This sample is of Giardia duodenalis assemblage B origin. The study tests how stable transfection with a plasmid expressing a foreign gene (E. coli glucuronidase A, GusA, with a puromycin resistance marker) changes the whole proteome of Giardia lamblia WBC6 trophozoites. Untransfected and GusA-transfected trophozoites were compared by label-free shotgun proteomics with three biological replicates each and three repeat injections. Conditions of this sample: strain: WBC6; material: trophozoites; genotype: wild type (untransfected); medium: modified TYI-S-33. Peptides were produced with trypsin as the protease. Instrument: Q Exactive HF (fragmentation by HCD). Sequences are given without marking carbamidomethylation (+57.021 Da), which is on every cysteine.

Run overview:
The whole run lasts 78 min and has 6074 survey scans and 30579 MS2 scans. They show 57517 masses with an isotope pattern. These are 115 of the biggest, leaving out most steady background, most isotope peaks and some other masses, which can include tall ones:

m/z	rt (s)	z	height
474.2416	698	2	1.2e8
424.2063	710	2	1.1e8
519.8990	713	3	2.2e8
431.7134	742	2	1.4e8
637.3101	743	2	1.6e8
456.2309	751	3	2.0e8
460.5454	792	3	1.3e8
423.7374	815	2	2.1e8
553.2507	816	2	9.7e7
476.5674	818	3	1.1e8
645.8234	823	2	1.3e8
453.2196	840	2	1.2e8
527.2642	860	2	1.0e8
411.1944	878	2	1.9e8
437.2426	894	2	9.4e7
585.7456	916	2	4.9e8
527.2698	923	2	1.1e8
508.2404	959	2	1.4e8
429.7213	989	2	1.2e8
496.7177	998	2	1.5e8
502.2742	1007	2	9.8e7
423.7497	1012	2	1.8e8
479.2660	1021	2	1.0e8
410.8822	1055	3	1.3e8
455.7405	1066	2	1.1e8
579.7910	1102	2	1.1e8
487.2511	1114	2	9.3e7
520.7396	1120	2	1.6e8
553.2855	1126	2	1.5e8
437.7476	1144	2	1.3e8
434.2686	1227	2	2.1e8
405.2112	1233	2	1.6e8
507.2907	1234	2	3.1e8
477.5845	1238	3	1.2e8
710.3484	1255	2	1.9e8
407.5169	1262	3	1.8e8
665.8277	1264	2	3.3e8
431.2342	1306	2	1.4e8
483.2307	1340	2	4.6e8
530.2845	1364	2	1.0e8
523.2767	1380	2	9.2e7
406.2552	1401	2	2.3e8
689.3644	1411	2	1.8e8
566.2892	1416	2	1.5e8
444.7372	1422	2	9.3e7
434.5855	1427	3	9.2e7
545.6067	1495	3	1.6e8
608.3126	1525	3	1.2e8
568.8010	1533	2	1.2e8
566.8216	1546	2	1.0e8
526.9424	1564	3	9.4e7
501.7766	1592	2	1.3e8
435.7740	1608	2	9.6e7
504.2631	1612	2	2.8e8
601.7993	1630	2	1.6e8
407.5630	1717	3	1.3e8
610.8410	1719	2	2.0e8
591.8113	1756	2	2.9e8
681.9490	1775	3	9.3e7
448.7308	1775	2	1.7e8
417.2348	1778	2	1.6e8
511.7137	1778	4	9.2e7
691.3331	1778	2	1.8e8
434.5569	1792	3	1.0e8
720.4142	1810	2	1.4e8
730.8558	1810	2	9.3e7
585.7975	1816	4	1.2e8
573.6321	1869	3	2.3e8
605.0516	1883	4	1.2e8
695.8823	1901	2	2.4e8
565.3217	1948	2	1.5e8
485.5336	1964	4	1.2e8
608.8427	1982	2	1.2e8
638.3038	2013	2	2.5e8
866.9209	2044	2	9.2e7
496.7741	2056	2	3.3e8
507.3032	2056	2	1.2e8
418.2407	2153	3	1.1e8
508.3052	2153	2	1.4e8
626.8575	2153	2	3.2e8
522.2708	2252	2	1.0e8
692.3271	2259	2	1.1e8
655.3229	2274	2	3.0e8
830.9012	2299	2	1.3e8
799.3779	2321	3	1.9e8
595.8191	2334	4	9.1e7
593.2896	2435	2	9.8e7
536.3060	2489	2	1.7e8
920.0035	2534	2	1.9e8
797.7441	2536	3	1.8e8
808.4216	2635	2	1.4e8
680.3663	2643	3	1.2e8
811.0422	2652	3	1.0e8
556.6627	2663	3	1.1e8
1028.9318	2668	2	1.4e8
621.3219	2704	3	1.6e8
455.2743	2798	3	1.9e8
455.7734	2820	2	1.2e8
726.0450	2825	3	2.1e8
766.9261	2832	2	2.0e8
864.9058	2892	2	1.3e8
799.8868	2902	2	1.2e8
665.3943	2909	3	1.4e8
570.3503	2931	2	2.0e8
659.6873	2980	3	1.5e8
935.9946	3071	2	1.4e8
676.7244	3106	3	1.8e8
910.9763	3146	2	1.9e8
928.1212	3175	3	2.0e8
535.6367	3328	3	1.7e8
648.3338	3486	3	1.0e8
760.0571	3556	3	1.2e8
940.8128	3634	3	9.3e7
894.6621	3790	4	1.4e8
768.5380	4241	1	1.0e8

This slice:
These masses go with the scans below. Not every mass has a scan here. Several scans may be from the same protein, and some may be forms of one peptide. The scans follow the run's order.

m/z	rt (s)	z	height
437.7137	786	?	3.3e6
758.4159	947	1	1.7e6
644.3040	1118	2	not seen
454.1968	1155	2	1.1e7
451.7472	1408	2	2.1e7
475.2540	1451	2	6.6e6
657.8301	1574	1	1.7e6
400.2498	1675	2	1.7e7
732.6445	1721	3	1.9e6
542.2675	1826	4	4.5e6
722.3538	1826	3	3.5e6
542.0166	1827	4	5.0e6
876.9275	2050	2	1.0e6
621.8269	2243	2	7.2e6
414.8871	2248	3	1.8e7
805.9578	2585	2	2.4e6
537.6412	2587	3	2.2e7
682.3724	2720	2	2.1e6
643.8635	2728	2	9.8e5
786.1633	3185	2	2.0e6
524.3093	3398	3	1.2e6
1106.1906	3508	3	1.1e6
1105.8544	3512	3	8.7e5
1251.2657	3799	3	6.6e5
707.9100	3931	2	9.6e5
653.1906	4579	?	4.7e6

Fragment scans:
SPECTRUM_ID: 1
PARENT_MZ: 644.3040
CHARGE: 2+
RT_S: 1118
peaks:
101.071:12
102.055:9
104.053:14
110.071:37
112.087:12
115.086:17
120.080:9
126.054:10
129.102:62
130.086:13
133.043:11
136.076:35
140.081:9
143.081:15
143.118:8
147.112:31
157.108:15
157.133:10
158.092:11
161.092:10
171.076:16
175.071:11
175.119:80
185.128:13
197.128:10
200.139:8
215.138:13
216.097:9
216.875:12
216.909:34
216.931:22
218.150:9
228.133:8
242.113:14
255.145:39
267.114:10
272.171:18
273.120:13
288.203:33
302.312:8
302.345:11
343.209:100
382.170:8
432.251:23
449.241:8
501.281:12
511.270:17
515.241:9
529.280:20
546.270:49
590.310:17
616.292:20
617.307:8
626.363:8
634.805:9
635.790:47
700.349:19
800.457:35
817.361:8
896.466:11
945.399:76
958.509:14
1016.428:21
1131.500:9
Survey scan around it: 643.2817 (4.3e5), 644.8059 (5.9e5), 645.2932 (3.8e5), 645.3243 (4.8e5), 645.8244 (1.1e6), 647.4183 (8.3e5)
Matched peaks: 175.12 (y1 +R), 272.17 (y2 +P), 343.21 (y3 +A), 817.36 (y8), 1131.50 (y11 +GWA), 945.40 (b9), 1016.43 (b10 +A), 157.11 (y1-H2O), 158.09 (y1-NH3), 255.15 (y2-NH3), 635.79 (parent-NH3 2+), 112.09 (imm R-NH3), 133.04 (imm C(cam))
Shortlist:
#1 RGWAGAACDAPR	fairly confident, 90%
Protein: EGF-like domain-containing protein (QR46_4725, A0A132NNE9)

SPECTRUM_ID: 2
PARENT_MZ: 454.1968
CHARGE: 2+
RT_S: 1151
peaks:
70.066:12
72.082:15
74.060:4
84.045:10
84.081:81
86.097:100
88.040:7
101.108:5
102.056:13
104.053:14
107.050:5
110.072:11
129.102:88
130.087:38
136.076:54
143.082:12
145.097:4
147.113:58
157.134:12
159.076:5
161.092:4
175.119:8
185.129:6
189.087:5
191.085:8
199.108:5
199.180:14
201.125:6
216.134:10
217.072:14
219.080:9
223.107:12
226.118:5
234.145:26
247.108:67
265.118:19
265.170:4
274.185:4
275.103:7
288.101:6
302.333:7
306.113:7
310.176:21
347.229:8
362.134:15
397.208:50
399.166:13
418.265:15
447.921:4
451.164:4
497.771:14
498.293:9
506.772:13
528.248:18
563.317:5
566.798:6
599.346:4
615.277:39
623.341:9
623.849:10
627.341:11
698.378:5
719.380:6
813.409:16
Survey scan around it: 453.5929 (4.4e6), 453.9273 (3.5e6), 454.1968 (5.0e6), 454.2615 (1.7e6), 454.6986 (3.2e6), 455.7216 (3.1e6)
Matched peaks: 147.11 (y1 +K), 310.18 (y2 +Y), 397.21 (y3 +S), 528.25 (y4 +M), 615.28 (y5 +S), 129.10 (y1-H2O), 130.09 (y1-NH3), 275.10 (b2-H2O), 362.13 (b3-H2O), 102.06 (a1), 265.12 (a2), 288.10 (int(SMS-H2O)), 306.11 (int(SMS)), 84.05 (imm E-H2O), 84.08 (imm K-NH3), 101.11 (imm K), 104.05 (imm M), 136.08 (imm Y)
Shortlist:
#1 EYSMSYK	confident, 99%
Protein: SSU ribosomal protein S15 (QR46_3377, A0A132NSG6)
Looks chimeric with: LIRDEADKALSK (3+, m/z 453.59): 234.15 (y2), 347.23 (y3), 418.27 (y4), 627.34 (b5), 698.38 (b6), 813.41 (b7)

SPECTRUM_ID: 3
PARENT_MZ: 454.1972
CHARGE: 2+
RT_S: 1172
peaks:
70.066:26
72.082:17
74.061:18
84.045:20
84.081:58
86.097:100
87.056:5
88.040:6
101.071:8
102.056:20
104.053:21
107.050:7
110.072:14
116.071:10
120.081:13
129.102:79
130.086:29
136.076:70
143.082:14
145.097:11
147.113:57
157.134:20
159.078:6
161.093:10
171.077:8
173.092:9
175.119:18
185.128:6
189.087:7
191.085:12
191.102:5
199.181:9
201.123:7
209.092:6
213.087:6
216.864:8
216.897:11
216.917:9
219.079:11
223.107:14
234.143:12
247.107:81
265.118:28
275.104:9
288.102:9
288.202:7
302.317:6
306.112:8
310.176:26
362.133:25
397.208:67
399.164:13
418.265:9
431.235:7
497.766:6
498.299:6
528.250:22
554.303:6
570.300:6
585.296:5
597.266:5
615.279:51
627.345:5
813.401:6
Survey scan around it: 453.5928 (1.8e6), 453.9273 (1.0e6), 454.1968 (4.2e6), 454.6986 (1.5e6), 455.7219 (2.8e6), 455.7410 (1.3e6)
The same precursor as scan 2 and at about the same time. Recurring here: scan 2's y1, y2, y3, y4 and y5.
Matched peaks: 147.11 (y1 +K), 310.18 (y2 +Y), 397.21 (y3 +S), 528.25 (y4 +M), 615.28 (y5 +S), 129.10 (y1-H2O), 130.09 (y1-NH3), 597.27 (y5-H2O), 275.10 (b2-H2O), 362.13 (b3-H2O), 102.06 (a1), 265.12 (a2), 288.10 (int(SMS-H2O)), 306.11 (int(SMS)), 84.05 (imm E-H2O), 84.08 (imm K-NH3), 104.05 (imm M), 136.08 (imm Y)
Shortlist:
#1 EYSMSYK	confident, 99%
Protein: SSU ribosomal protein S15 (QR46_3377, A0A132NSG6)

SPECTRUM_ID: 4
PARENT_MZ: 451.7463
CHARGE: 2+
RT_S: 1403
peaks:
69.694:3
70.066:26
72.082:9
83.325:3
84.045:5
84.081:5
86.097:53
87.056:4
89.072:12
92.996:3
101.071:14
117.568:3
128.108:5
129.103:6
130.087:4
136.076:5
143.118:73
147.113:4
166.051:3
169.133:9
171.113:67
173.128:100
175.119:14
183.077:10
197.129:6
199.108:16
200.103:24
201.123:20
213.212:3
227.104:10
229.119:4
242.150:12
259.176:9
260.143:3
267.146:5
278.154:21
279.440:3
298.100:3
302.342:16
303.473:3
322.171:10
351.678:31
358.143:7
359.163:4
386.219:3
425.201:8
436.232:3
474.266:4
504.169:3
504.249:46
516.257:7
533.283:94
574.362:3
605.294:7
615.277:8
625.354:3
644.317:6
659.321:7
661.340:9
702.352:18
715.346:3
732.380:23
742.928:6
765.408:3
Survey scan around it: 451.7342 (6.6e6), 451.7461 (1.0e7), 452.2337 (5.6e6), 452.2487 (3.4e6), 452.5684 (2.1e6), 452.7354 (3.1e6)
Matched peaks: 175.12 (y1 +R), 436.23 (y3 +NF), 533.28 (y4 +P), 267.15 (y4 2+), 661.34 (y5 +Q), 732.38 (y6 +A), 171.11 (b2 +GL), 242.15 (b3 +A), 516.26 (y4-NH3), 644.32 (y5-NH3), 715.35 (y6-NH3), 143.12 (a2), 200.10 (int(AQ)), 70.07 (imm P), 84.05 (imm Q-NH3), 86.10 (imm L/I), 87.06 (imm N), 101.07 (imm Q)
Shortlist:
#1 GLAQPNFR	confident, 99%
Protein: SSU ribosomal protein S15 (QR46_3377, A0A132NSG6)

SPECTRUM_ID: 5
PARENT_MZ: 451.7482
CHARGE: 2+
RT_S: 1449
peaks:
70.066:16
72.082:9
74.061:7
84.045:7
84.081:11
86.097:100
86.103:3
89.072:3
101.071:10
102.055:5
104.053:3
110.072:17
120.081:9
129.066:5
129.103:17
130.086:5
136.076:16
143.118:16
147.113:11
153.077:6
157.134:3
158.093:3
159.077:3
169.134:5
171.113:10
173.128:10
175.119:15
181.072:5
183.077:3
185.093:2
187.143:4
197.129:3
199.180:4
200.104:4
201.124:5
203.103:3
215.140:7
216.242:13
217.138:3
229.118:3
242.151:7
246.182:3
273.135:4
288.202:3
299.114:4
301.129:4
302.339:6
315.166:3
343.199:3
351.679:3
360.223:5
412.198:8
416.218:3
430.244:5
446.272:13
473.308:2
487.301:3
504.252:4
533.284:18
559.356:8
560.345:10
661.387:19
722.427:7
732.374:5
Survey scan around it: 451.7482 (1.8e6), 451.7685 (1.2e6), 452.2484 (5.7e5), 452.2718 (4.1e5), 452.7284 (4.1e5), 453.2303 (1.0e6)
The same precursor as scan 4. Shared peaks include that scan's b2, b3, y1, y4 and y6.
Matched peaks: 175.12 (y1 +R), 533.28 (y4 +PNF), 732.37 (y6 +AQ), 171.11 (b2 +GL), 242.15 (b3 +A), 158.09 (y1-NH3), 143.12 (a2), 70.07 (imm P), 84.05 (imm Q-NH3), 86.10 (imm L/I), 101.07 (imm Q), 120.08 (imm F)
Shortlist:
#1 GLAQPNFR	leaning, 75%
Protein: SSU ribosomal protein S15 (QR46_3377, A0A132NSG6), if the peptide is right
Looks chimeric with: GAITSINVK (2+, m/z 451.77): 129.07 (b2), 147.11 (y1), 246.18 (y2), 343.20 (b4), 360.22 (y3), 473.31 (y4), 661.39 (y6)

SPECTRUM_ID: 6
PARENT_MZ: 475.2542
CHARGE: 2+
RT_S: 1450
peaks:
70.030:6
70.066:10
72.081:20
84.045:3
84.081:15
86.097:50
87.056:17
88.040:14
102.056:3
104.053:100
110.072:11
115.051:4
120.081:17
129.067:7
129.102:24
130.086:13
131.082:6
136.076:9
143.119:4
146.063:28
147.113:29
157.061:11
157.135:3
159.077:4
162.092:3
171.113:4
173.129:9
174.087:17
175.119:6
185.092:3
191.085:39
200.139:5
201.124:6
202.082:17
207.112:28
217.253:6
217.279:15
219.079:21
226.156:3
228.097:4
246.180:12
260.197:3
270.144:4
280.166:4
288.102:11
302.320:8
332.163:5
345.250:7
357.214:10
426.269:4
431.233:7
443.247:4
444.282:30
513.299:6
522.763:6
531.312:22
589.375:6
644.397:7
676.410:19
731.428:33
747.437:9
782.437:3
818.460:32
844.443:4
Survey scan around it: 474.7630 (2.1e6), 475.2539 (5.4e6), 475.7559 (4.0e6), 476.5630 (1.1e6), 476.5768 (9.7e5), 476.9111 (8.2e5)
Matched peaks: 147.11 (y1 +K), 260.20 (y2 +L), 444.28 (y4 +PS), 531.31 (y5 +S), 644.40 (y6 +L), 731.43 (y7 +S), 818.46 (y8 +S), 219.08 (b2 +MS), 129.10 (y1-H2O), 130.09 (y1-NH3), 426.27 (y4-H2O), 513.30 (y5-H2O), 357.21 (y7-H2O 2+), 288.10 (b3-H2O), 191.09 (a2), 173.13 (int(SL-CO)), 185.09 (int(SP)), 201.12 (int(SL)), 70.07 (imm P), 84.08 (imm K-NH3), 86.10 (imm L/I), 104.05 (imm M)
Shortlist:
#1 MSSLSPSLK	confident, 99%

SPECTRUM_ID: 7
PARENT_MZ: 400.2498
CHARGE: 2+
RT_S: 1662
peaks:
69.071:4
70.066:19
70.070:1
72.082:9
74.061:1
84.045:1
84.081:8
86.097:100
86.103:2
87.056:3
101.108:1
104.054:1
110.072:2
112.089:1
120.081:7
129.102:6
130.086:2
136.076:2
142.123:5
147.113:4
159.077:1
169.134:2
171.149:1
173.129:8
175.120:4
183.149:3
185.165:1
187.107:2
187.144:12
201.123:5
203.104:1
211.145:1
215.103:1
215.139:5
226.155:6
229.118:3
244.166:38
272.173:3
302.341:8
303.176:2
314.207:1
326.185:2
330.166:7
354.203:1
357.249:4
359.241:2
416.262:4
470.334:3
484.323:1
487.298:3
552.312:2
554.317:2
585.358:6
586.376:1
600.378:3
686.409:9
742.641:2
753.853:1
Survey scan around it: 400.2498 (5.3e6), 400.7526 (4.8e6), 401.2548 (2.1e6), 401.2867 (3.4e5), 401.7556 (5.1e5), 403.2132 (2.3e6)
Matched peaks: 147.11 (y1 +K), 244.17 (y2 +P), 357.25 (y3 +L), 470.33 (y4 +I), 585.36 (y5 +D), 686.41 (y6 +T), 215.14 (b2 +IT), 330.17 (b3 +D), 129.10 (y1-H2O), 130.09 (y1-NH3), 226.16 (y2-H2O), 187.14 (a2), 183.15 (int(LP-CO)), 211.15 (int(LP)), 229.12 (int(DI)), 70.07 (imm P), 74.06 (imm T), 84.08 (imm K-NH3), 86.10 (imm L/I), 101.11 (imm K)
Shortlist:
#1 ITDILPK	confident, 99%
Protein: SSU ribosomal protein S15 (QR46_3377, A0A132NSG6)
Looks chimeric with: SIIQIAR (2+, m/z 400.75): 175.12 (y1), 201.12 (b2), 314.21 (b3), 359.24 (y3), 487.30 (y4), 600.38 (y5)

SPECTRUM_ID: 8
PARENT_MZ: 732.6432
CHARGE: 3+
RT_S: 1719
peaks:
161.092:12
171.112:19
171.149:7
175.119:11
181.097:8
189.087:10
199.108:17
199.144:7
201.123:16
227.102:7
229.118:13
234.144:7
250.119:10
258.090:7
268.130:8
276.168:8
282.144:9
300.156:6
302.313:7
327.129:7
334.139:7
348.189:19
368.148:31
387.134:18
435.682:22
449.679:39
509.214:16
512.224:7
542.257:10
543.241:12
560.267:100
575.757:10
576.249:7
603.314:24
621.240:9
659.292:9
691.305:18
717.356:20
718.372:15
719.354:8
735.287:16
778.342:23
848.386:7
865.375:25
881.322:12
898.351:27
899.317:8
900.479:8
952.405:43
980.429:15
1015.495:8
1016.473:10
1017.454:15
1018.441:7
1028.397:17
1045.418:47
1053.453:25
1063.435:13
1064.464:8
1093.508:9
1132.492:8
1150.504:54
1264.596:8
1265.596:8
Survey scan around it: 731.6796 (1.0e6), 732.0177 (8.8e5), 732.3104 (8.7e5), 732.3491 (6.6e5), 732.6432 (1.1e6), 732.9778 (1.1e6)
Matched peaks: 234.14 (y2 +SK), 348.19 (y3 +N), 560.27 (y5 +PD), 691.31 (y6 +M), 778.34 (y7 +S), 865.38 (y8 +S), 952.41 (y9 +S), 1053.45 (y10 +T), 1150.50 (y11 +P), 575.76 (y11 2+), 258.09 (b2 +CP), 387.13 (b3 +E), 621.24 (b5 +PH), 735.29 (b6 +N), 368.15 (b6 2+), 898.35 (b7 +Y), 449.68 (b7 2+), 1045.42 (b8 +F), 542.26 (y5-H2O), 543.24 (y5-NH3), 1132.49 (y11-H2O), 881.32 (b7-NH3), 1028.40 (b8-NH3), 161.09 (int(TS-CO)), 171.11 (int(PT-CO)), 181.10 (int(PT-H2O)), 189.09 (int(TS)), 199.11 (int(PT)), 227.10 (int(PE)), 327.13 (int(PDN)), 512.22 (int(PHNY)), 659.29 (int(PHNYF))
Shortlist:
#1 CPEPHNYFPTSSSMPDNSK selected as M+1	confident, 99%
Protein: protein-synthesizing GTPase (QR46_3549, A0A132NQZ0)

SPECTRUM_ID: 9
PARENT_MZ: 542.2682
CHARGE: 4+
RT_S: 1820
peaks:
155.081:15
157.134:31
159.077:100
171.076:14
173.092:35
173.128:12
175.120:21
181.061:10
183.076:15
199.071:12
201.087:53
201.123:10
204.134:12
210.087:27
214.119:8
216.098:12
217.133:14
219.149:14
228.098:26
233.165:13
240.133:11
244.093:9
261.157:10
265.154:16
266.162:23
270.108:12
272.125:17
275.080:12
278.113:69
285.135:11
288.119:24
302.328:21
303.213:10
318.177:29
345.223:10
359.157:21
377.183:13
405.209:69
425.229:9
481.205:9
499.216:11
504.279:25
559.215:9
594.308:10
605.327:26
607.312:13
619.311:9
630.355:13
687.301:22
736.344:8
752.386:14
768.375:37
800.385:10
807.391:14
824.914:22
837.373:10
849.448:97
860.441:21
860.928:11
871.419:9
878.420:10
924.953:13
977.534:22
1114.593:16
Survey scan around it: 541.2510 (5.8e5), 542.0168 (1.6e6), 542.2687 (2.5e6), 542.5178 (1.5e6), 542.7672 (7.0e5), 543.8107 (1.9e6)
Matched peaks: 204.13 (y2 +GK), 261.16 (y3 +G), 318.18 (y4 +G), 405.21 (y5 +S), 504.28 (y6 +V), 605.33 (y7 +T), 752.39 (y8 +F), 849.45 (y9 +P), 425.23 (y9 2+), 977.53 (y10 +K), 1114.59 (y11 +H), 768.38 (y14 2+ +CNF), 824.91 (y15 2+ +I), 860.44 (y16 2+ +A), 924.95 (y17 2+ +E), 159.08 (b2 +GT), 228.10 (b3-H2O), 499.22 (b6-H2O), 173.09 (int(AE-CO)), 173.13 (int(TV-CO)), 183.08 (int(AE-H2O)), 201.09 (int(AE)), 201.12 (int(TV)), 266.16 (int(HK)), 270.11 (int(SAE-H2O)), 272.13 (int(AEA)), 275.08 (int(CN)), 285.14 (int(FH)), 288.12 (int(SAE)), 359.16 (int(SAEA))
Shortlist:
#1 GTSAEAICNFHKPFTVSGGGK selected as M+1	confident, 99%

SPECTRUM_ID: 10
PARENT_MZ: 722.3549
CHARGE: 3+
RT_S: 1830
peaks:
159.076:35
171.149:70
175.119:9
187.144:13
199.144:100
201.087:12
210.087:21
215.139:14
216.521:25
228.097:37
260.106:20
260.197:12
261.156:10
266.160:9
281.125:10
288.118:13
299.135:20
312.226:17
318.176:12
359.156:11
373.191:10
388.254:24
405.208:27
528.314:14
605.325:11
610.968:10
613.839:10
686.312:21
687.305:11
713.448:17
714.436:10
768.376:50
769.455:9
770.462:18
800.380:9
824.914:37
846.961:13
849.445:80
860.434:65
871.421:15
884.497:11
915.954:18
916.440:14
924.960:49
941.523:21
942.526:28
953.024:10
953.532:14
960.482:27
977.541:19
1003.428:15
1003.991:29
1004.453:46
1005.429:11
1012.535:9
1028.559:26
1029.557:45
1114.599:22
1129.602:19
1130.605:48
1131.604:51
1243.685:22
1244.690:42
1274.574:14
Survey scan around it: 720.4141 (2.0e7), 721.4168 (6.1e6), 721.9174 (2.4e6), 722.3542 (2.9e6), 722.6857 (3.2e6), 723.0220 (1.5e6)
Matched peaks: 261.16 (y3 +GGK), 318.18 (y4 +G), 405.21 (y5 +S), 605.33 (y7 +TV), 849.45 (y9 +PF), 977.54 (y10 +K), 1114.60 (y11 +H), 768.38 (y14 2+ +CNF), 824.91 (y15 2+ +I), 860.43 (y16 2+ +A), 924.96 (y17 2+ +E), 960.48 (y18 2+ +A), 1003.99 (y19 2+ +S), 159.08 (b2 +GT), 915.95 (y17-H2O 2+), 916.44 (y17-NH3 2+), 228.10 (b3-H2O), 299.14 (b4-H2O), 288.12 (int(SAE)), 359.16 (int(SAEA))
Shortlist:
#1 GTSAEAICNFHKPFTVSGGGK	confident, 99%

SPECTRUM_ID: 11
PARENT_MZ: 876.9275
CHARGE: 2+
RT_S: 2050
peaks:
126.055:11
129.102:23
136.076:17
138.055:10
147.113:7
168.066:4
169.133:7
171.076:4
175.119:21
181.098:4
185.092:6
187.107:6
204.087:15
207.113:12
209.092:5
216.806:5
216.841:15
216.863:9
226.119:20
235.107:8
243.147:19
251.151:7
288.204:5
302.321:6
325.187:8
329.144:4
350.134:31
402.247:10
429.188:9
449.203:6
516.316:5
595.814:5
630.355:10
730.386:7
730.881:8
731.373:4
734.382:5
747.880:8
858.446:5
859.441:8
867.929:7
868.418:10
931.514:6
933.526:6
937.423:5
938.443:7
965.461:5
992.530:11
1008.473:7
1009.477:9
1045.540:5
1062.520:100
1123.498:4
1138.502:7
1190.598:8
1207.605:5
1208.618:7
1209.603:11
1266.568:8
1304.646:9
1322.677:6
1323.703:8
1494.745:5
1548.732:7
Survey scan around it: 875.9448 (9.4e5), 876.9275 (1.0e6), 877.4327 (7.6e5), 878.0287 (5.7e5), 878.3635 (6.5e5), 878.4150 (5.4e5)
Matched peaks: 175.12 (y1 +R), 288.20 (y2 +I), 402.25 (y3 +N), 630.36 (y5 +ID), 965.46 (y8 +GYD), 1062.52 (y9 +P), 1190.60 (y10 +K), 595.81 (y10 2+), 1304.65 (y11 +N), 235.11 (b2 +SF), 350.13 (b3 +D), 449.20 (b4 +V), 1008.47 (b9), 1123.50 (b10 +D), 207.11 (a2), 867.93 (parent-H2O 2+), 868.42 (parent-NH3 2+), 243.15 (int(NK)), 329.14 (int(DVN)), 136.08 (imm Y)
Shortlist:
#1 SFDVNKPGYDIDNIR	confident, 99%
Protein: protein-synthesizing GTPase (QR46_3549, A0A132NQZ0)

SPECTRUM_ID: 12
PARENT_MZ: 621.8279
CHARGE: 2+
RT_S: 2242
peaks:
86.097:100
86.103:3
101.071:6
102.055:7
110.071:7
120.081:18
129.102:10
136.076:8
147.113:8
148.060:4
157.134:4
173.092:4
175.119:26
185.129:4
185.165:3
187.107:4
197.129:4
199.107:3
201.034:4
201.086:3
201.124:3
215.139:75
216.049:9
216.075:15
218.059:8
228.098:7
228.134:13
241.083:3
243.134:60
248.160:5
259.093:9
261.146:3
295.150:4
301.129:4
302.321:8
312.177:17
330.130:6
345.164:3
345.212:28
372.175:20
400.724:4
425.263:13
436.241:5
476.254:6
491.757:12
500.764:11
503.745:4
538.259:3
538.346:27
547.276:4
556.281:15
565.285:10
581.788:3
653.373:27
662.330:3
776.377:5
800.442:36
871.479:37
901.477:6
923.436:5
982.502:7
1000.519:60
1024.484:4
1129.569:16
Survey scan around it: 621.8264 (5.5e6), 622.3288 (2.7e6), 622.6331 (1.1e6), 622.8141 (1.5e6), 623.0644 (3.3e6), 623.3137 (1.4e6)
Matched peaks: 175.12 (y1 +R), 312.18 (y2 +H), 425.26 (y3 +L), 538.35 (y4 +L), 653.37 (y5 +D), 800.44 (y6 +F), 400.72 (y6 2+), 871.48 (y7 +A), 436.24 (y7 2+), 1000.52 (y8 +E), 500.76 (y8 2+), 1129.57 (y9 +E), 565.29 (y9 2+), 243.13 (b2 +IE), 372.18 (b3 +E), 295.15 (y2-NH3), 982.50 (y8-H2O), 491.76 (y8-H2O 2+), 556.28 (y9-H2O 2+), 215.14 (a2), 173.09 (int(EA-CO)), 201.09 (int(EA)), 241.08 (int(EE-H2O)), 259.09 (int(EE)), 330.13 (int(EEA)), 86.10 (imm L/I), 102.06 (imm E), 110.07 (imm H), 120.08 (imm F)
Shortlist:
#1 IEEAFDLLHR	confident, 99%
Looks chimeric with: GCTFNWMPTK (2+, m/z 621.28): 147.11 (y1), 218.06 (b2), 248.16 (y2), 345.21 (y3), 476.25 (y4), 662.33 (y5), 776.38 (y6)

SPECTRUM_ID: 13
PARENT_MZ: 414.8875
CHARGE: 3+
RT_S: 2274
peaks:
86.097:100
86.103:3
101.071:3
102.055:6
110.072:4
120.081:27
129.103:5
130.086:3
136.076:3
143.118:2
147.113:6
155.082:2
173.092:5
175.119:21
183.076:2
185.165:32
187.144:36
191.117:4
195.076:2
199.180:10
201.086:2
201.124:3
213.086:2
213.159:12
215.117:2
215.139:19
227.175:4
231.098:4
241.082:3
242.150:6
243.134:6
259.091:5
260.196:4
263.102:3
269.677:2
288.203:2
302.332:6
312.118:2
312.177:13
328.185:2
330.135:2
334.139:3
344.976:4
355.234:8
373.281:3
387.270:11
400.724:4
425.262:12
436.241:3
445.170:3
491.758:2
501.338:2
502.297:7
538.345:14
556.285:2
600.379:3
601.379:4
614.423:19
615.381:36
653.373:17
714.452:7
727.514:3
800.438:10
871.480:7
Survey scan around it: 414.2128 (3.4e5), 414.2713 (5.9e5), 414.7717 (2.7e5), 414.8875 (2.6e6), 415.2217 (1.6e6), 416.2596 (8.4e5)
Same neutral mass as scan 12, at another charge. Shared peaks include that scan's y2, y3, y4, y5, y6, y6 2+, y7 and y7 2+.
Matched peaks: 175.12 (y1 +R), 312.18 (y2 +H), 425.26 (y3 +L), 538.35 (y4 +L), 269.68 (y4 2+), 653.37 (y5 +D), 800.44 (y6 +F), 400.72 (y6 2+), 871.48 (y7 +A), 436.24 (y7 2+), 243.13 (b2 +IE), 491.76 (y8-H2O 2+), 556.29 (y9-H2O 2+), 215.14 (a2), 173.09 (int(EA-CO)), 183.08 (int(EA-H2O)), 199.18 (int(LL-CO)), 201.09 (int(EA)), 227.18 (int(LL)), 231.10 (int(EE-CO)), 241.08 (int(EE-H2O)), 259.09 (int(EE)), 263.10 (int(FD)), 334.14 (int(AFD)), 86.10 (imm L/I), 102.06 (imm E), 110.07 (imm H), 120.08 (imm F)
Shortlist:
#1 IEEAFDLLHR	confident, 99%

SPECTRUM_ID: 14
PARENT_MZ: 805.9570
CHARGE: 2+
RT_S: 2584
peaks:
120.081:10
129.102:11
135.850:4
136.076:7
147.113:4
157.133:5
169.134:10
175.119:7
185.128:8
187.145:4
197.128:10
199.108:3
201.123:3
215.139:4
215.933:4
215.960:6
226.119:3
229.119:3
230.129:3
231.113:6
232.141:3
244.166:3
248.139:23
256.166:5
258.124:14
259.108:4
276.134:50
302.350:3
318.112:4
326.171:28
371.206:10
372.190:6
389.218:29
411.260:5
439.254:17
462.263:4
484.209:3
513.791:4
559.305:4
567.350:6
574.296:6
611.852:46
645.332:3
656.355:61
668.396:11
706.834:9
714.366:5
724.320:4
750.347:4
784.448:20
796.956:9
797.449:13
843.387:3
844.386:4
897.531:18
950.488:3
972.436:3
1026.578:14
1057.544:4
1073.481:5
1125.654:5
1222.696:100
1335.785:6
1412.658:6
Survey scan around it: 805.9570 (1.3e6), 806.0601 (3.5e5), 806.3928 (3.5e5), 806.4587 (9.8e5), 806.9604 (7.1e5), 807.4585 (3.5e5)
Matched peaks: 175.12 (y1 +R), 232.14 (y2 +G), 559.31 (y5 +PMV), 656.36 (y6 +P), 784.45 (y7 +K), 897.53 (y8 +I), 1026.58 (y9 +E), 513.79 (y9 2+), 1125.65 (y10 +V), 1222.70 (y11 +P), 611.85 (y11 2+), 1335.79 (y12 +I), 668.40 (y12 2+), 276.13 (b2 +QF), 389.22 (b3 +I), 258.12 (b2-H2O), 259.11 (b2-NH3), 371.21 (b3-H2O), 372.19 (b3-NH3), 248.14 (a2), 796.96 (parent-H2O 2+), 797.45 (parent-NH3 2+), 169.13 (int(PV-CO)), 197.13 (int(PV)), 201.12 (int(VE-CO)), 229.12 (int(VE)), 326.17 (int(PVE)), 439.25 (int(IPVE)), 567.35 (int(PVEIK)), 120.08 (imm F)
Shortlist:
#1 QFIPVEIKPPMVGR	confident, 99%
Protein: SSU ribosomal protein S15 (QR46_3377, A0A132NSG6)

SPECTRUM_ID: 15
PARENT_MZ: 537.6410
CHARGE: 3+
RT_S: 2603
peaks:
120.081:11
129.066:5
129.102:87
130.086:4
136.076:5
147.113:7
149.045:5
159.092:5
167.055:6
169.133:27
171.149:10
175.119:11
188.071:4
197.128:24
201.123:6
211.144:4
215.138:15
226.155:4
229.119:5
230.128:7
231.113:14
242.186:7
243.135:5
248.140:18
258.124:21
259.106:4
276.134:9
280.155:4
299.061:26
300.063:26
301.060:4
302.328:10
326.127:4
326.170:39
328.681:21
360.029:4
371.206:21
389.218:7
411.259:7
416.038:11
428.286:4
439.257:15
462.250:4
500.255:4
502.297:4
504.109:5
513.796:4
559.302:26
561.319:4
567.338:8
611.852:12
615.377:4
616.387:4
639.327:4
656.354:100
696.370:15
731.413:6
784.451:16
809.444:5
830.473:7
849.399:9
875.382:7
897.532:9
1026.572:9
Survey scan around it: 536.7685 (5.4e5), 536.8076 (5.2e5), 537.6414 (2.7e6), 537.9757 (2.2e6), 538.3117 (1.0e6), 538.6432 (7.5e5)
Same neutral mass as scan 14, in a different charge state and at about the same time. Shared peaks include scan 14's y1, y5, y6, y7, y8, y9, y9 2+ and y11 2+.
Matched peaks: 175.12 (y1 +R), 462.25 (y4 +MVG), 559.30 (y5 +P), 280.16 (y5 2+), 656.35 (y6 +P), 328.68 (y6 2+), 784.45 (y7 +K), 897.53 (y8 +I), 1026.57 (y9 +E), 513.80 (y9 2+), 611.85 (y11 2+ +PV), 276.13 (b2 +QF), 389.22 (b3 +I), 639.33 (y6-NH3), 258.12 (b2-H2O), 259.11 (b2-NH3), 371.21 (b3-H2O), 696.37 (b6-H2O), 248.14 (a2), 169.13 (int(PV-CO)), 197.13 (int(PV)), 201.12 (int(VE-CO)), 211.14 (int(IP)), 215.14 (int(EI-CO)), 226.16 (int(KP)), 229.12 (int(VE)), 242.19 (int(IK)), 243.14 (int(EI)), 326.17 (int(PVE)), 439.26 (int(IPVE)), 120.08 (imm F)
Shortlist:
#1 QFIPVEIKPPMVGR	confident, 99%
Protein: SSU ribosomal protein S15 (QR46_3377, A0A132NSG6)

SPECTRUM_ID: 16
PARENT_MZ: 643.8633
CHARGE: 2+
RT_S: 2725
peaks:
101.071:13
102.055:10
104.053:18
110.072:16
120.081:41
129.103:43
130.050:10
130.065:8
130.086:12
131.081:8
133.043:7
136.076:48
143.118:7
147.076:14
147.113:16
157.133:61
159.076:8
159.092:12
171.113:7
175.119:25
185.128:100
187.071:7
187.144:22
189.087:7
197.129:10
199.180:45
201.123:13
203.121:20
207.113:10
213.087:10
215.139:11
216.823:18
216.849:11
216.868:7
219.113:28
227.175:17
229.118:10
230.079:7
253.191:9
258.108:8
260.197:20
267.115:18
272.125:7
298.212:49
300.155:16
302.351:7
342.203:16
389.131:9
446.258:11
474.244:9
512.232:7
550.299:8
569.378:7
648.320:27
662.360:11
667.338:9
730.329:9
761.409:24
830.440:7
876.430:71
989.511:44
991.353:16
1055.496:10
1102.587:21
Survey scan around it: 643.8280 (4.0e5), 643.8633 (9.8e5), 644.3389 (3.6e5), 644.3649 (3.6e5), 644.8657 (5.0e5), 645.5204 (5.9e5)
Matched peaks: 147.11 (y1 +K), 260.20 (y2 +L), 446.26 (y4 +AD), 648.32 (y6 +SD), 761.41 (y7 +I), 876.43 (y8 +D), 989.51 (y9 +I), 1102.59 (y10 +L), 185.13 (b2 +AL), 298.21 (b3 +L), 129.10 (y1-H2O), 130.09 (y1-NH3), 157.13 (a2), 300.16 (int(ADL)), 342.20 (int(LID)), 389.13 (int(SDAD))
Shortlist:
#1 ALLIDISDADLK	confident, 99%

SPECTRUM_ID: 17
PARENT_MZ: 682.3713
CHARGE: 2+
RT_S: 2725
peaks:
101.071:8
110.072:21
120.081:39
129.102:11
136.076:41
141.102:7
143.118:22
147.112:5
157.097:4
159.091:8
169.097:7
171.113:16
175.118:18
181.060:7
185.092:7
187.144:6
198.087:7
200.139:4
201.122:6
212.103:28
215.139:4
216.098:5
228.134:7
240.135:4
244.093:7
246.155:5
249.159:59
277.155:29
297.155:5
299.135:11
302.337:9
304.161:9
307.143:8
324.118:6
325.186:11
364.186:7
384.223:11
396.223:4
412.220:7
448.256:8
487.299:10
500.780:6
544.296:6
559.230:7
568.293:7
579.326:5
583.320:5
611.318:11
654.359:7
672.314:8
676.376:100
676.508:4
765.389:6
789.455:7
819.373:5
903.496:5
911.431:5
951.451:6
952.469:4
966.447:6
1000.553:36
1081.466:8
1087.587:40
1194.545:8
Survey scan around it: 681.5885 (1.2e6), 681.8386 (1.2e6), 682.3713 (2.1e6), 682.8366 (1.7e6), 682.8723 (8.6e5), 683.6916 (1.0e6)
Matched peaks: 175.12 (y1 +R), 579.33 (y5), 676.38 (y6 +P), 789.46 (y7 +I), 903.50 (y8 +N), 1000.55 (y9 +P), 500.78 (y9 2+), 1087.59 (y10 +S), 544.30 (y10 2+), 277.16 (b2 +YI), 364.19 (b3 +S), 249.16 (a2), 143.12 (int(GL-CO)), 157.10 (int(SP-CO)), 171.11 (int(GL)), 185.09 (int(SP)), 200.14 (int(NI-CO)), 201.12 (int(IS)), 212.10 (int(PN)), 228.13 (int(NI)), 299.14 (int(SPN)), 325.19 (int(PNI)), 412.22 (int(ISPN)), 120.08 (imm F), 136.08 (imm Y)
Shortlist:
#1 YISPNIPGLSFR	confident, 99%

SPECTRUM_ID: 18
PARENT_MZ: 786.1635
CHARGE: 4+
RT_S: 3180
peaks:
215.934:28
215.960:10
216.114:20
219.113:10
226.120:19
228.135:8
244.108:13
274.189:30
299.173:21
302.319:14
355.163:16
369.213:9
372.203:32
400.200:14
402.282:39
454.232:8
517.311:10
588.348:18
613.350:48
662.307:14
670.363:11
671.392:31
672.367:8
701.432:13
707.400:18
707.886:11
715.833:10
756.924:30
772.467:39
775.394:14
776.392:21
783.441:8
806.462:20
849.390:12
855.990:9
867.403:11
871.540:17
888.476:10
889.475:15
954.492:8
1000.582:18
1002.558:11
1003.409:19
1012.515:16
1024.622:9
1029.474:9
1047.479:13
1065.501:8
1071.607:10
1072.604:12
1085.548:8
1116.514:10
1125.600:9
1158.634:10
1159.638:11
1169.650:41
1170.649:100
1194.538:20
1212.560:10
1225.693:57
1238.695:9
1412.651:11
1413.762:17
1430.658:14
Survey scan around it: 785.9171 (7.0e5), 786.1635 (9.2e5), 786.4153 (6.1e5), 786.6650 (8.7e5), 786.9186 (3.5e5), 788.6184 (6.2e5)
Matched peaks: 402.28 (y3 +VRK), 517.31 (y4 +D), 588.35 (y5 +A), 701.43 (y6 +L), 772.47 (y7 +A), 871.54 (y8 +V), 1000.58 (y9 +E), 1225.69 (y11 +PQ), 613.35 (y11 2+), 1413.76 (y13 +ST), 707.40 (y13 2+), 756.92 (y14 2+ +V), 806.46 (y15 2+ +V), 855.99 (y16 2+ +V), 1065.50 (b10), 1212.56 (b11 +F), 1430.66 (b13 +FA), 715.83 (b13 2+), 849.39 (b8-H2O), 1047.48 (b10-H2O), 1194.54 (b11-H2O), 1412.65 (b13-H2O), 355.16 (int(PQE)), 454.23 (int(PQEV))
Shortlist:
#1 ETDPSVHTPTFFAVVVSTPQEVALADVRK selected as M+1	confident, 99%

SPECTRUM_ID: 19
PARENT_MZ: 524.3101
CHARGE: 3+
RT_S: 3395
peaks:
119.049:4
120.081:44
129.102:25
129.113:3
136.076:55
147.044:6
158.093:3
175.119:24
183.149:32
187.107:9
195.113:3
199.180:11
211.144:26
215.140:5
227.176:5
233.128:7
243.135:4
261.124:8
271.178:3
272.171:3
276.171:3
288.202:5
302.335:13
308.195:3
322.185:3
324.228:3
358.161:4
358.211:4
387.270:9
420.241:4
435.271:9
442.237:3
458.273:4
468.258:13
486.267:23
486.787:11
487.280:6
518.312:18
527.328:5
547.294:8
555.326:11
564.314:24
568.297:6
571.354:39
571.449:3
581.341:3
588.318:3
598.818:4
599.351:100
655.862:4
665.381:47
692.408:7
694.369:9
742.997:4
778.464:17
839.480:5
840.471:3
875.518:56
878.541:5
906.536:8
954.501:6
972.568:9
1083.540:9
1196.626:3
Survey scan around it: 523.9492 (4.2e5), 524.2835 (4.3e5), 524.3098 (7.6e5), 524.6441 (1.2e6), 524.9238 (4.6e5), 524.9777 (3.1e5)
Matched peaks: 175.12 (y1 +R), 288.20 (y2 +I), 387.27 (y3 +V), 518.31 (y4 +M), 665.38 (y5 +F), 778.46 (y6 +L), 875.52 (y7 +P), 972.57 (y8 +P), 486.79 (y8 2+), 486.27 (b4), 599.35 (b5 +L), 906.54 (b8 +PPL), 158.09 (y1-NH3), 271.18 (y2-NH3), 468.26 (b4-H2O), 581.34 (b5-H2O), 129.11 (a1), 458.27 (a4), 571.35 (a5), 878.54 (a8), 183.15 (int(LP-CO)), 195.11 (int(PP)), 211.14 (int(LP)), 215.14 (int(LT)), 308.20 (int(LPP)), 358.21 (int(PLF)), 588.32 (int(PLFMV)), 120.08 (imm F)
Shortlist:
#1 RDLTLPPLFMVIR	confident, 99%
Protein: protein-synthesizing GTPase (QR46_3549, A0A132NQZ0)
Looks chimeric with: YPLIEDFKELFR (3+, m/z 523.95): 261.12 (b2), 322.19 (y2), 435.27 (y3), 564.31 (y4), 692.41 (y5), 839.48 (y6), 954.50 (y7), 1083.54 (y8), 1196.63 (y9)

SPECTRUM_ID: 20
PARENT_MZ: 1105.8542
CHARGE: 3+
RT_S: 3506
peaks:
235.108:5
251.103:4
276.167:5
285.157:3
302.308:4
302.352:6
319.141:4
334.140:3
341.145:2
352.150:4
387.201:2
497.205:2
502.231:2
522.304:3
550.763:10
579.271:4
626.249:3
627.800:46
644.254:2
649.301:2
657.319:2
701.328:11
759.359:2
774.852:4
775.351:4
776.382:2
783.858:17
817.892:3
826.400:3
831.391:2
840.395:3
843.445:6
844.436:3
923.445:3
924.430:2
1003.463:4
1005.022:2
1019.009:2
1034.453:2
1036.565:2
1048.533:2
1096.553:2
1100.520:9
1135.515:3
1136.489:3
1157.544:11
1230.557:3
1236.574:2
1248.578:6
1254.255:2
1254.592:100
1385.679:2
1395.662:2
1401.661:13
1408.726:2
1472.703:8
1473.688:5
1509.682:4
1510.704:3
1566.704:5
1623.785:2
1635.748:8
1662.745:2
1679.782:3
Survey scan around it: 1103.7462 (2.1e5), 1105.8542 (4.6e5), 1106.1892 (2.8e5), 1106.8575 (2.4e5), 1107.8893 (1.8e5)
Matched peaks: 276.17 (y2 +TR), 522.30 (y4 +FV), 843.45 (y7 +GTY), 1003.46 (y8 +C), 502.23 (y8 2+), 1100.52 (y9 +P), 550.76 (y9 2+), 1157.54 (y10 +G), 579.27 (y10 2+), 1254.59 (y11 +P), 627.80 (y11 2+), 1401.66 (y12 +F), 701.33 (y12 2+), 1472.70 (y13 +A), 1635.75 (y14 +Y), 251.10 (b2 +SY), 352.15 (b3 +T), 644.25 (b5 +YE), 1034.45 (b8 +FKD), 1135.52 (b9 +T), 1248.58 (b10 +I), 1395.66 (b11 +F), 1509.68 (b12 +N), 1566.70 (b13 +G), 783.86 (b13 2+), 1679.78 (b14 +I), 840.40 (b14 2+), 1236.57 (b21 2+), 826.40 (y7-NH3), 1473.69 (y25-NH3 2+), 334.14 (b3-H2O), 497.21 (b4-H2O), 626.25 (b5-H2O), 1230.56 (b10-H2O), 774.85 (b13-H2O 2+), 775.35 (b13-NH3 2+), 1662.75 (b14-NH3), 831.39 (b14-H2O 2+), 235.11 (int(YA)), 285.16 (int(NGI)), 319.14 (int(FNG))
Shortlist:
#1 SYTYEFKDTIFNGIYAFPGPCGTYFVTR selected as M+1	confident, 99%

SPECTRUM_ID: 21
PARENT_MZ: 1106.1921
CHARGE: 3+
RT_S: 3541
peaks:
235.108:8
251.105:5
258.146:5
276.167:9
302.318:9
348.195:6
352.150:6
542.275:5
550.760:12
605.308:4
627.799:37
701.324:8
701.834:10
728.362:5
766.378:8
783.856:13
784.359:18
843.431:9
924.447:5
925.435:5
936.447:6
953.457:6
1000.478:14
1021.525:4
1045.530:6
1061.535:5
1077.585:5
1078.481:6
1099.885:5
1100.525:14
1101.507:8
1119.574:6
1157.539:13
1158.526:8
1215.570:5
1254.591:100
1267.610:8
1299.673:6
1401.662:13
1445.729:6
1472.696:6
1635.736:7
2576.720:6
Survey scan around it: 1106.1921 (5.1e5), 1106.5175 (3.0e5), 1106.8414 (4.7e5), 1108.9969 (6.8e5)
Matched peaks: 276.17 (y2 +TR), 843.43 (y7), 1100.53 (y9 +PC), 550.76 (y9 2+), 1157.54 (y10 +G), 1254.59 (y11 +P), 627.80 (y11 2+), 1401.66 (y12 +F), 701.32 (y12 2+), 1472.70 (y13 +A), 1635.74 (y14 +Y), 251.11 (b2 +SY), 352.15 (b3 +T), 783.86 (b13 2+), 235.11 (int(YA)), 784.36 (b13 2+ isotope)
Shortlist:
#1 SYTYEFKDTIFNGIYAFPGPCGTYFVTR selected as M+2	fairly confident, 85%

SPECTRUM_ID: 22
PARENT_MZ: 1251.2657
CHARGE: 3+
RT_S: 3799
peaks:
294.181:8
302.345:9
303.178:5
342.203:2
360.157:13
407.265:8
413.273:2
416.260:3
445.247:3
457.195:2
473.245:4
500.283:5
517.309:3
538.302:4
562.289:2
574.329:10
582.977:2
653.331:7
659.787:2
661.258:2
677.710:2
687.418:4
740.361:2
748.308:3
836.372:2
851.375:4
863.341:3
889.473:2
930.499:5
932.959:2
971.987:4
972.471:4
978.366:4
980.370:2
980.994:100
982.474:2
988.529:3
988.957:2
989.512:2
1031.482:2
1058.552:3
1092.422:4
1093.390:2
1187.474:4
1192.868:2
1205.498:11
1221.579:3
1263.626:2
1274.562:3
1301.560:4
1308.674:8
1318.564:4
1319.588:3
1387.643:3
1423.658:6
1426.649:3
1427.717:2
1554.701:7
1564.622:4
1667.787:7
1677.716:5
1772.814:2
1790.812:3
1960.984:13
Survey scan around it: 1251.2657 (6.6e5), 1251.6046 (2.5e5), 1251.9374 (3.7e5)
Matched peaks: 303.18 (y2 +QR), 416.26 (y3 +I), 517.31 (y4 +T), 574.33 (y5 +G), 687.42 (y6 +L), 930.50 (y8 +NE), 1058.55 (y9 +Q), 1308.67 (y11 +SY), 1423.66 (y12 +D), 1554.70 (y13 +M), 1667.79 (y14 +I), 1960.98 (y17 +PPV), 980.99 (y17 2+), 360.16 (b3 +MDL), 473.25 (b4 +I), 1564.62 (b13), 1677.72 (b14 +L), 1790.81 (b15 +I), 500.28 (y4-NH3), 971.99 (y17-H2O 2+), 972.47 (y17-NH3 2+), 1318.56 (b11-NH3), 1772.81 (b15-H2O), 445.25 (a4), 294.18 (int(PPV)), 342.20 (int(DLI)), 407.27 (int(IPPV)), 457.20 (int(PEET)), 538.30 (int(PPVIM)), 653.33 (int(PPVIMD)), 748.31 (int(PEETYQ))
Shortlist:
#1 MDLIPEETYQDDNLIPPVIMDSYQNELGTIQR selected as M+1	confident, 99%

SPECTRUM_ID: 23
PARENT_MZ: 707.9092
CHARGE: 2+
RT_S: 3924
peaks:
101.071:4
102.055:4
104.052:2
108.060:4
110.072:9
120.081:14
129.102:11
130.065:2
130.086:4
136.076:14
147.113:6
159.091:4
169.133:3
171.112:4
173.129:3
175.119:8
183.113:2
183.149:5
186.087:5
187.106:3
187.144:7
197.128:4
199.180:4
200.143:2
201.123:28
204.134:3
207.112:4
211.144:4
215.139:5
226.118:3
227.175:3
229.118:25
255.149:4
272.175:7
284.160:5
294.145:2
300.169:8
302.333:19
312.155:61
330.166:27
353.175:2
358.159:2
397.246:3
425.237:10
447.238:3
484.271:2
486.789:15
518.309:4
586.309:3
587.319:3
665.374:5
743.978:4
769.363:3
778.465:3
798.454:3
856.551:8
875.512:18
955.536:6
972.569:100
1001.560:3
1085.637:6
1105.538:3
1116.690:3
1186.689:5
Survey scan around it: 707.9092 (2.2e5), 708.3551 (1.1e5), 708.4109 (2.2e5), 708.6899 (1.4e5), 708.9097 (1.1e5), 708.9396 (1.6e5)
Compared with scan 19, this peptide measures about 156.10 Da lighter. Shared peaks include scan 19's y1, y4, y5, y6, y7, y8 and y8 2+. Moved by the same mass: that scan's b4 to 330.17 (b3 here).
Matched peaks: 175.12 (y1 +R), 518.31 (y4 +MVI), 665.37 (y5 +F), 778.47 (y6 +L), 875.51 (y7 +P), 972.57 (y8 +P), 486.79 (y8 2+), 1085.64 (y9 +L), 1186.69 (y10 +T), 229.12 (b2 +DL), 330.17 (b3 +T), 955.54 (y8-NH3), 312.16 (b3-H2O), 425.24 (b4-H2O), 201.12 (a2), 183.15 (int(LP-CO)), 187.14 (int(LT-CO)), 197.13 (int(LT-H2O)), 211.14 (int(LP)), 215.14 (int(LT)), 586.31 (int(PPLFM)), 104.05 (imm M), 120.08 (imm F)
Shortlist:
#1 DLTLPPLFMVIR	confident, 99%
Protein: protein-synthesizing GTPase (QR46_3549, A0A132NQZ0)

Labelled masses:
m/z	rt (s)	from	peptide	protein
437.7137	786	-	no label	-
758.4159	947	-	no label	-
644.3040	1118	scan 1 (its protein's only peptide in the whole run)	RGWAGAACDAPR	EGF-like domain-containing protein (A0A132NNE9) (rests on one peptide)
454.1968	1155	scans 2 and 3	EYSMSYK	SSU ribosomal protein S15 (A0A132NSG6)
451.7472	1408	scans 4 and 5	GLAQPNFR	SSU ribosomal protein S15 (A0A132NSG6)
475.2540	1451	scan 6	MSSLSPSLK	-
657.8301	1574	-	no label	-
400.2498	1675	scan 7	ITDILPK	SSU ribosomal protein S15 (A0A132NSG6)
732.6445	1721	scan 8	CPEPHNYFPTSSSMPDNSK selected as M+1	protein-synthesizing GTPase (A0A132NQZ0)
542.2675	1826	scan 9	GTSAEAICNFHKPFTVSGGGK selected as M+1	-
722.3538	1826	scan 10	GTSAEAICNFHKPFTVSGGGK	-
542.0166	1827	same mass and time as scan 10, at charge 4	GTSAEAICNFHKPFTVSGGGK	-
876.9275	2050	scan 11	SFDVNKPGYDIDNIR	protein-synthesizing GTPase (A0A132NQZ0)
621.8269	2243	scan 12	IEEAFDLLHR	-
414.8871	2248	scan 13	IEEAFDLLHR	-
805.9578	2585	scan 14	QFIPVEIKPPMVGR	SSU ribosomal protein S15 (A0A132NSG6)
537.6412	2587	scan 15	QFIPVEIKPPMVGR	SSU ribosomal protein S15 (A0A132NSG6)
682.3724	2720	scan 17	YISPNIPGLSFR	-
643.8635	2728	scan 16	ALLIDISDADLK	-
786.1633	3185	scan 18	ETDPSVHTPTFFAVVVSTPQEVALADVRK selected as M+1	-
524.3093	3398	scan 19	RDLTLPPLFMVIR	protein-synthesizing GTPase (A0A132NQZ0)
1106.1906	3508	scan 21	SYTYEFKDTIFNGIYAFPGPCGTYFVTR selected as M+2	-
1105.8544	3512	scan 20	SYTYEFKDTIFNGIYAFPGPCGTYFVTR selected as M+1	-
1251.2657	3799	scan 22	MDLIPEETYQDDNLIPPVIMDSYQNELGTIQR selected as M+1	-
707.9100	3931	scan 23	DLTLPPLFMVIR	protein-synthesizing GTPase (A0A132NQZ0)
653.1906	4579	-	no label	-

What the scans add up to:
- Scans 2, 3, 4, 7, 14 and 15: 4 peptides of SSU ribosomal protein S15 (QR46_3377, A0A132NSG6). These scans cover residues 31-38, 50-56, 121-134 and 138-144 of its 165 residues. Scan 5 may belong here too.
- Scans 8, 11, 19 and 23: 4 peptides of protein-synthesizing GTPase (QR46_3549, A0A132NQZ0). These scans cover residues 92-110 and 246-273 of its 482 residues.